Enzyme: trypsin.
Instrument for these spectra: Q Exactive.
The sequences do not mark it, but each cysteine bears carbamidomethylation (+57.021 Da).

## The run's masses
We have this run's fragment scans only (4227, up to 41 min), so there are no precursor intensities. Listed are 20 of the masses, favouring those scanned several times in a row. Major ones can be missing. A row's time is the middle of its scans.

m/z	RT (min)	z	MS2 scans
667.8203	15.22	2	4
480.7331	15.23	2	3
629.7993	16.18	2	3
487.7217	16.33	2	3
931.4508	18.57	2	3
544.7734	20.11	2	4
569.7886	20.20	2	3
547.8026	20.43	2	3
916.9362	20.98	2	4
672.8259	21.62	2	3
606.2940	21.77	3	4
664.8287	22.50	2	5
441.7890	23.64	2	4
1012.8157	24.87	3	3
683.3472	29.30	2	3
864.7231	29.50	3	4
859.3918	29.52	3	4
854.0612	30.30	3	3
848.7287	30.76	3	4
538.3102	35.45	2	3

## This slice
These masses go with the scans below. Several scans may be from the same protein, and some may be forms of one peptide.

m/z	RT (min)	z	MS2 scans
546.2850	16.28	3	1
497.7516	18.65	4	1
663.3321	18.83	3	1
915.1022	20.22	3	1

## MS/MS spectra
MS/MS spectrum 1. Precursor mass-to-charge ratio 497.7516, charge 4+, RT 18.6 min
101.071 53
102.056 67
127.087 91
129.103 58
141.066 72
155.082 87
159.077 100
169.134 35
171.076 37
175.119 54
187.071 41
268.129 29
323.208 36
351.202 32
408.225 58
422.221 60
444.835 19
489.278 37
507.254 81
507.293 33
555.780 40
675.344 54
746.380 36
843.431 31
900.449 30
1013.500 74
Putative peptide: GEPGPTGIQGPPGPAGEEGKR (confidence 90%)
Matched peaks: immonium Q = 101.07, immonium E = 102.06, a(2) = 159.08, y(1) = 175.12, b(2) = 187.07, y(8)^2 = 422.22, y(4) = 489.28, y(6) = 675.34, y(7) = 746.38, y(8) = 843.43, y(9) = 900.45

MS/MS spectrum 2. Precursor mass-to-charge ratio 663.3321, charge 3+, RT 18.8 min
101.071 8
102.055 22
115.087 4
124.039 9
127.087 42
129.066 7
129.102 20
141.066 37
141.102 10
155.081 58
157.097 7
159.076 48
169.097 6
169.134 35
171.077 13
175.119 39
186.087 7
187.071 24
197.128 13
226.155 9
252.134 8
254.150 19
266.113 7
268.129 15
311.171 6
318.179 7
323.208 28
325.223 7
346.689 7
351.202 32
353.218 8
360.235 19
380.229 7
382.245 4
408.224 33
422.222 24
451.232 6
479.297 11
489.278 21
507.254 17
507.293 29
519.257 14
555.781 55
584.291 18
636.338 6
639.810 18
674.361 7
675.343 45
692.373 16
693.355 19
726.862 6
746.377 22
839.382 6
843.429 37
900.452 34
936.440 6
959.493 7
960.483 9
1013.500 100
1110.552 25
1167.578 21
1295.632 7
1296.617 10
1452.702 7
The same neutral mass as scan 1, at another charge and at about the same time. Recurring here: scan 1's b(2), y(1), y(4), y(6), y(7), y(8), y(8)^2 and y(9).
Putative peptide: GEPGPTGIQGPPGPAGEEGKR (confidence 90%)
Matched peaks: immonium Q = 101.07, immonium E = 102.06, a(2) = 159.08, y(1) = 175.12, b(2) = 187.07, int(PGP) = 252.13, b(3)-H2O = 266.11, y(3) = 360.24, y(8)^2 = 422.22, y(4) = 489.28, y(6) = 675.34, y(7) = 746.38, y(8) = 843.43, y(9) = 900.45, b(15)-H2O = 1295.63, b(15)-NH3 = 1296.62

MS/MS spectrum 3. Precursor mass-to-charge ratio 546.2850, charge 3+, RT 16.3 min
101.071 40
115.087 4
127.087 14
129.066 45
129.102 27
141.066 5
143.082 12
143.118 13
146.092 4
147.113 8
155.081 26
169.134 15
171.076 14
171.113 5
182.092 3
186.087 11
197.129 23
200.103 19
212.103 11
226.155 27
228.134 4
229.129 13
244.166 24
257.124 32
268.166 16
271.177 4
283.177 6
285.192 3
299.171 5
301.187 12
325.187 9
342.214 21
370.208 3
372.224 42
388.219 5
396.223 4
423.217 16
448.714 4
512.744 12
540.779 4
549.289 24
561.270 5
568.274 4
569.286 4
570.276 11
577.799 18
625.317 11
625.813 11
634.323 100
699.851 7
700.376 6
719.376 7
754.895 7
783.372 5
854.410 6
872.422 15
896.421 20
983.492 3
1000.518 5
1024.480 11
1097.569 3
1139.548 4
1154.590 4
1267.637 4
Putative peptide: GAAGIPGPKGDRGDSGPK (confidence 90%)
Matched peaks: a(2) = 101.07, b(2) = 129.07, y(1)-H2O = 129.10, y(1) = 147.11, b(3)-H2O = 182.09, b(3) = 200.10, y(2)-H2O = 226.16, a(4) = 229.13, y(2) = 244.17, b(4) = 257.12, int(GIP) = 268.17, y(3)-H2O = 283.18, y(3) = 301.19, int(GIPG) = 325.19, a(5) = 342.21, b(5) = 370.21, y(4) = 388.22, b(14)^2 = 625.32, y(13)-NH3^2 = 625.81, y(13)^2 = 634.32, y(15)^2 = 719.38, y(16)^2 = 754.90, y(13) = 1267.64

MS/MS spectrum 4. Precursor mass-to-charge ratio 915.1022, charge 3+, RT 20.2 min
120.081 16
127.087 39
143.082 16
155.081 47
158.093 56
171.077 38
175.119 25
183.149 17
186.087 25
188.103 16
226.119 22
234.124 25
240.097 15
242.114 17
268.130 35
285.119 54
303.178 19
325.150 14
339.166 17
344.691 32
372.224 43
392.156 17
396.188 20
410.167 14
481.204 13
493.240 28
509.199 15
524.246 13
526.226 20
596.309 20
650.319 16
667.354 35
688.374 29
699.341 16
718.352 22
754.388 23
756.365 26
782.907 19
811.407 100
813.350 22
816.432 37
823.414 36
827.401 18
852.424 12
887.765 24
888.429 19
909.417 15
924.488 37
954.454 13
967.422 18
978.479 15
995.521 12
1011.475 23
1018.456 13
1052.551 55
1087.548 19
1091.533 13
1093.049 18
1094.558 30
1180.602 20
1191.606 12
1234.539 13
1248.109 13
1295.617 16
Putative peptide: QGPSGSSGERGPPGPM(ox)GPPGIAGPPGESGR (confidence 60%)
Matched peaks: a(2) = 158.09, y(1) = 175.12, b(2) = 186.09, b(5)-NH3 = 410.17, y(13)^2 = 596.31, y(7) = 699.34, y(8) = 756.37, y(9) = 827.40, p-NH3^3 = 909.42, y(12) = 1094.56, y(13) = 1191.61, b(14)-NH3 = 1234.54

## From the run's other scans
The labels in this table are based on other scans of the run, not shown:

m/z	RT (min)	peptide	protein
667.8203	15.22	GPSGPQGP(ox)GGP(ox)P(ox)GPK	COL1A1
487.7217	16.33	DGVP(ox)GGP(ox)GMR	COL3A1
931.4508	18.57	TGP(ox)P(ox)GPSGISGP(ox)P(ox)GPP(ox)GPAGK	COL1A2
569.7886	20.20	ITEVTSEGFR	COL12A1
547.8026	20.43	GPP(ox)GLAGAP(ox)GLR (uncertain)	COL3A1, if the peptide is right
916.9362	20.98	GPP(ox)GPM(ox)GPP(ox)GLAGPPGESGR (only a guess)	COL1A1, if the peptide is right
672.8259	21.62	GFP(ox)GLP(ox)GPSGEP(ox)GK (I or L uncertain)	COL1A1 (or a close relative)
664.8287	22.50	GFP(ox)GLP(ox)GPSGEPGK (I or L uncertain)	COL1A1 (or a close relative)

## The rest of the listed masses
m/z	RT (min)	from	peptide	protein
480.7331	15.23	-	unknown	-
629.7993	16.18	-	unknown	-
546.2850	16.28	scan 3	GAAGIPGPKGDRGDSGPK	-
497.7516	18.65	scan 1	GEPGPTGIQGPPGPAGEEGKR	-
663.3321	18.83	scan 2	GEPGPTGIQGPPGPAGEEGKR	-
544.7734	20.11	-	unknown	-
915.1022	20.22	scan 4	QGPSGSSGERGPPGPM(ox)GPPGIAGPPGESGR (uncertain)	-
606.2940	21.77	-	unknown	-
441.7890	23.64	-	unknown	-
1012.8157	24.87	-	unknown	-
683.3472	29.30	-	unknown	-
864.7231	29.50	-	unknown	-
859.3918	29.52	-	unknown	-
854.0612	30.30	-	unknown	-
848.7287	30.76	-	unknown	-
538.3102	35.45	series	probably an ethoxylated polymer, one of a series 44.026 Da apart in neutral mass	-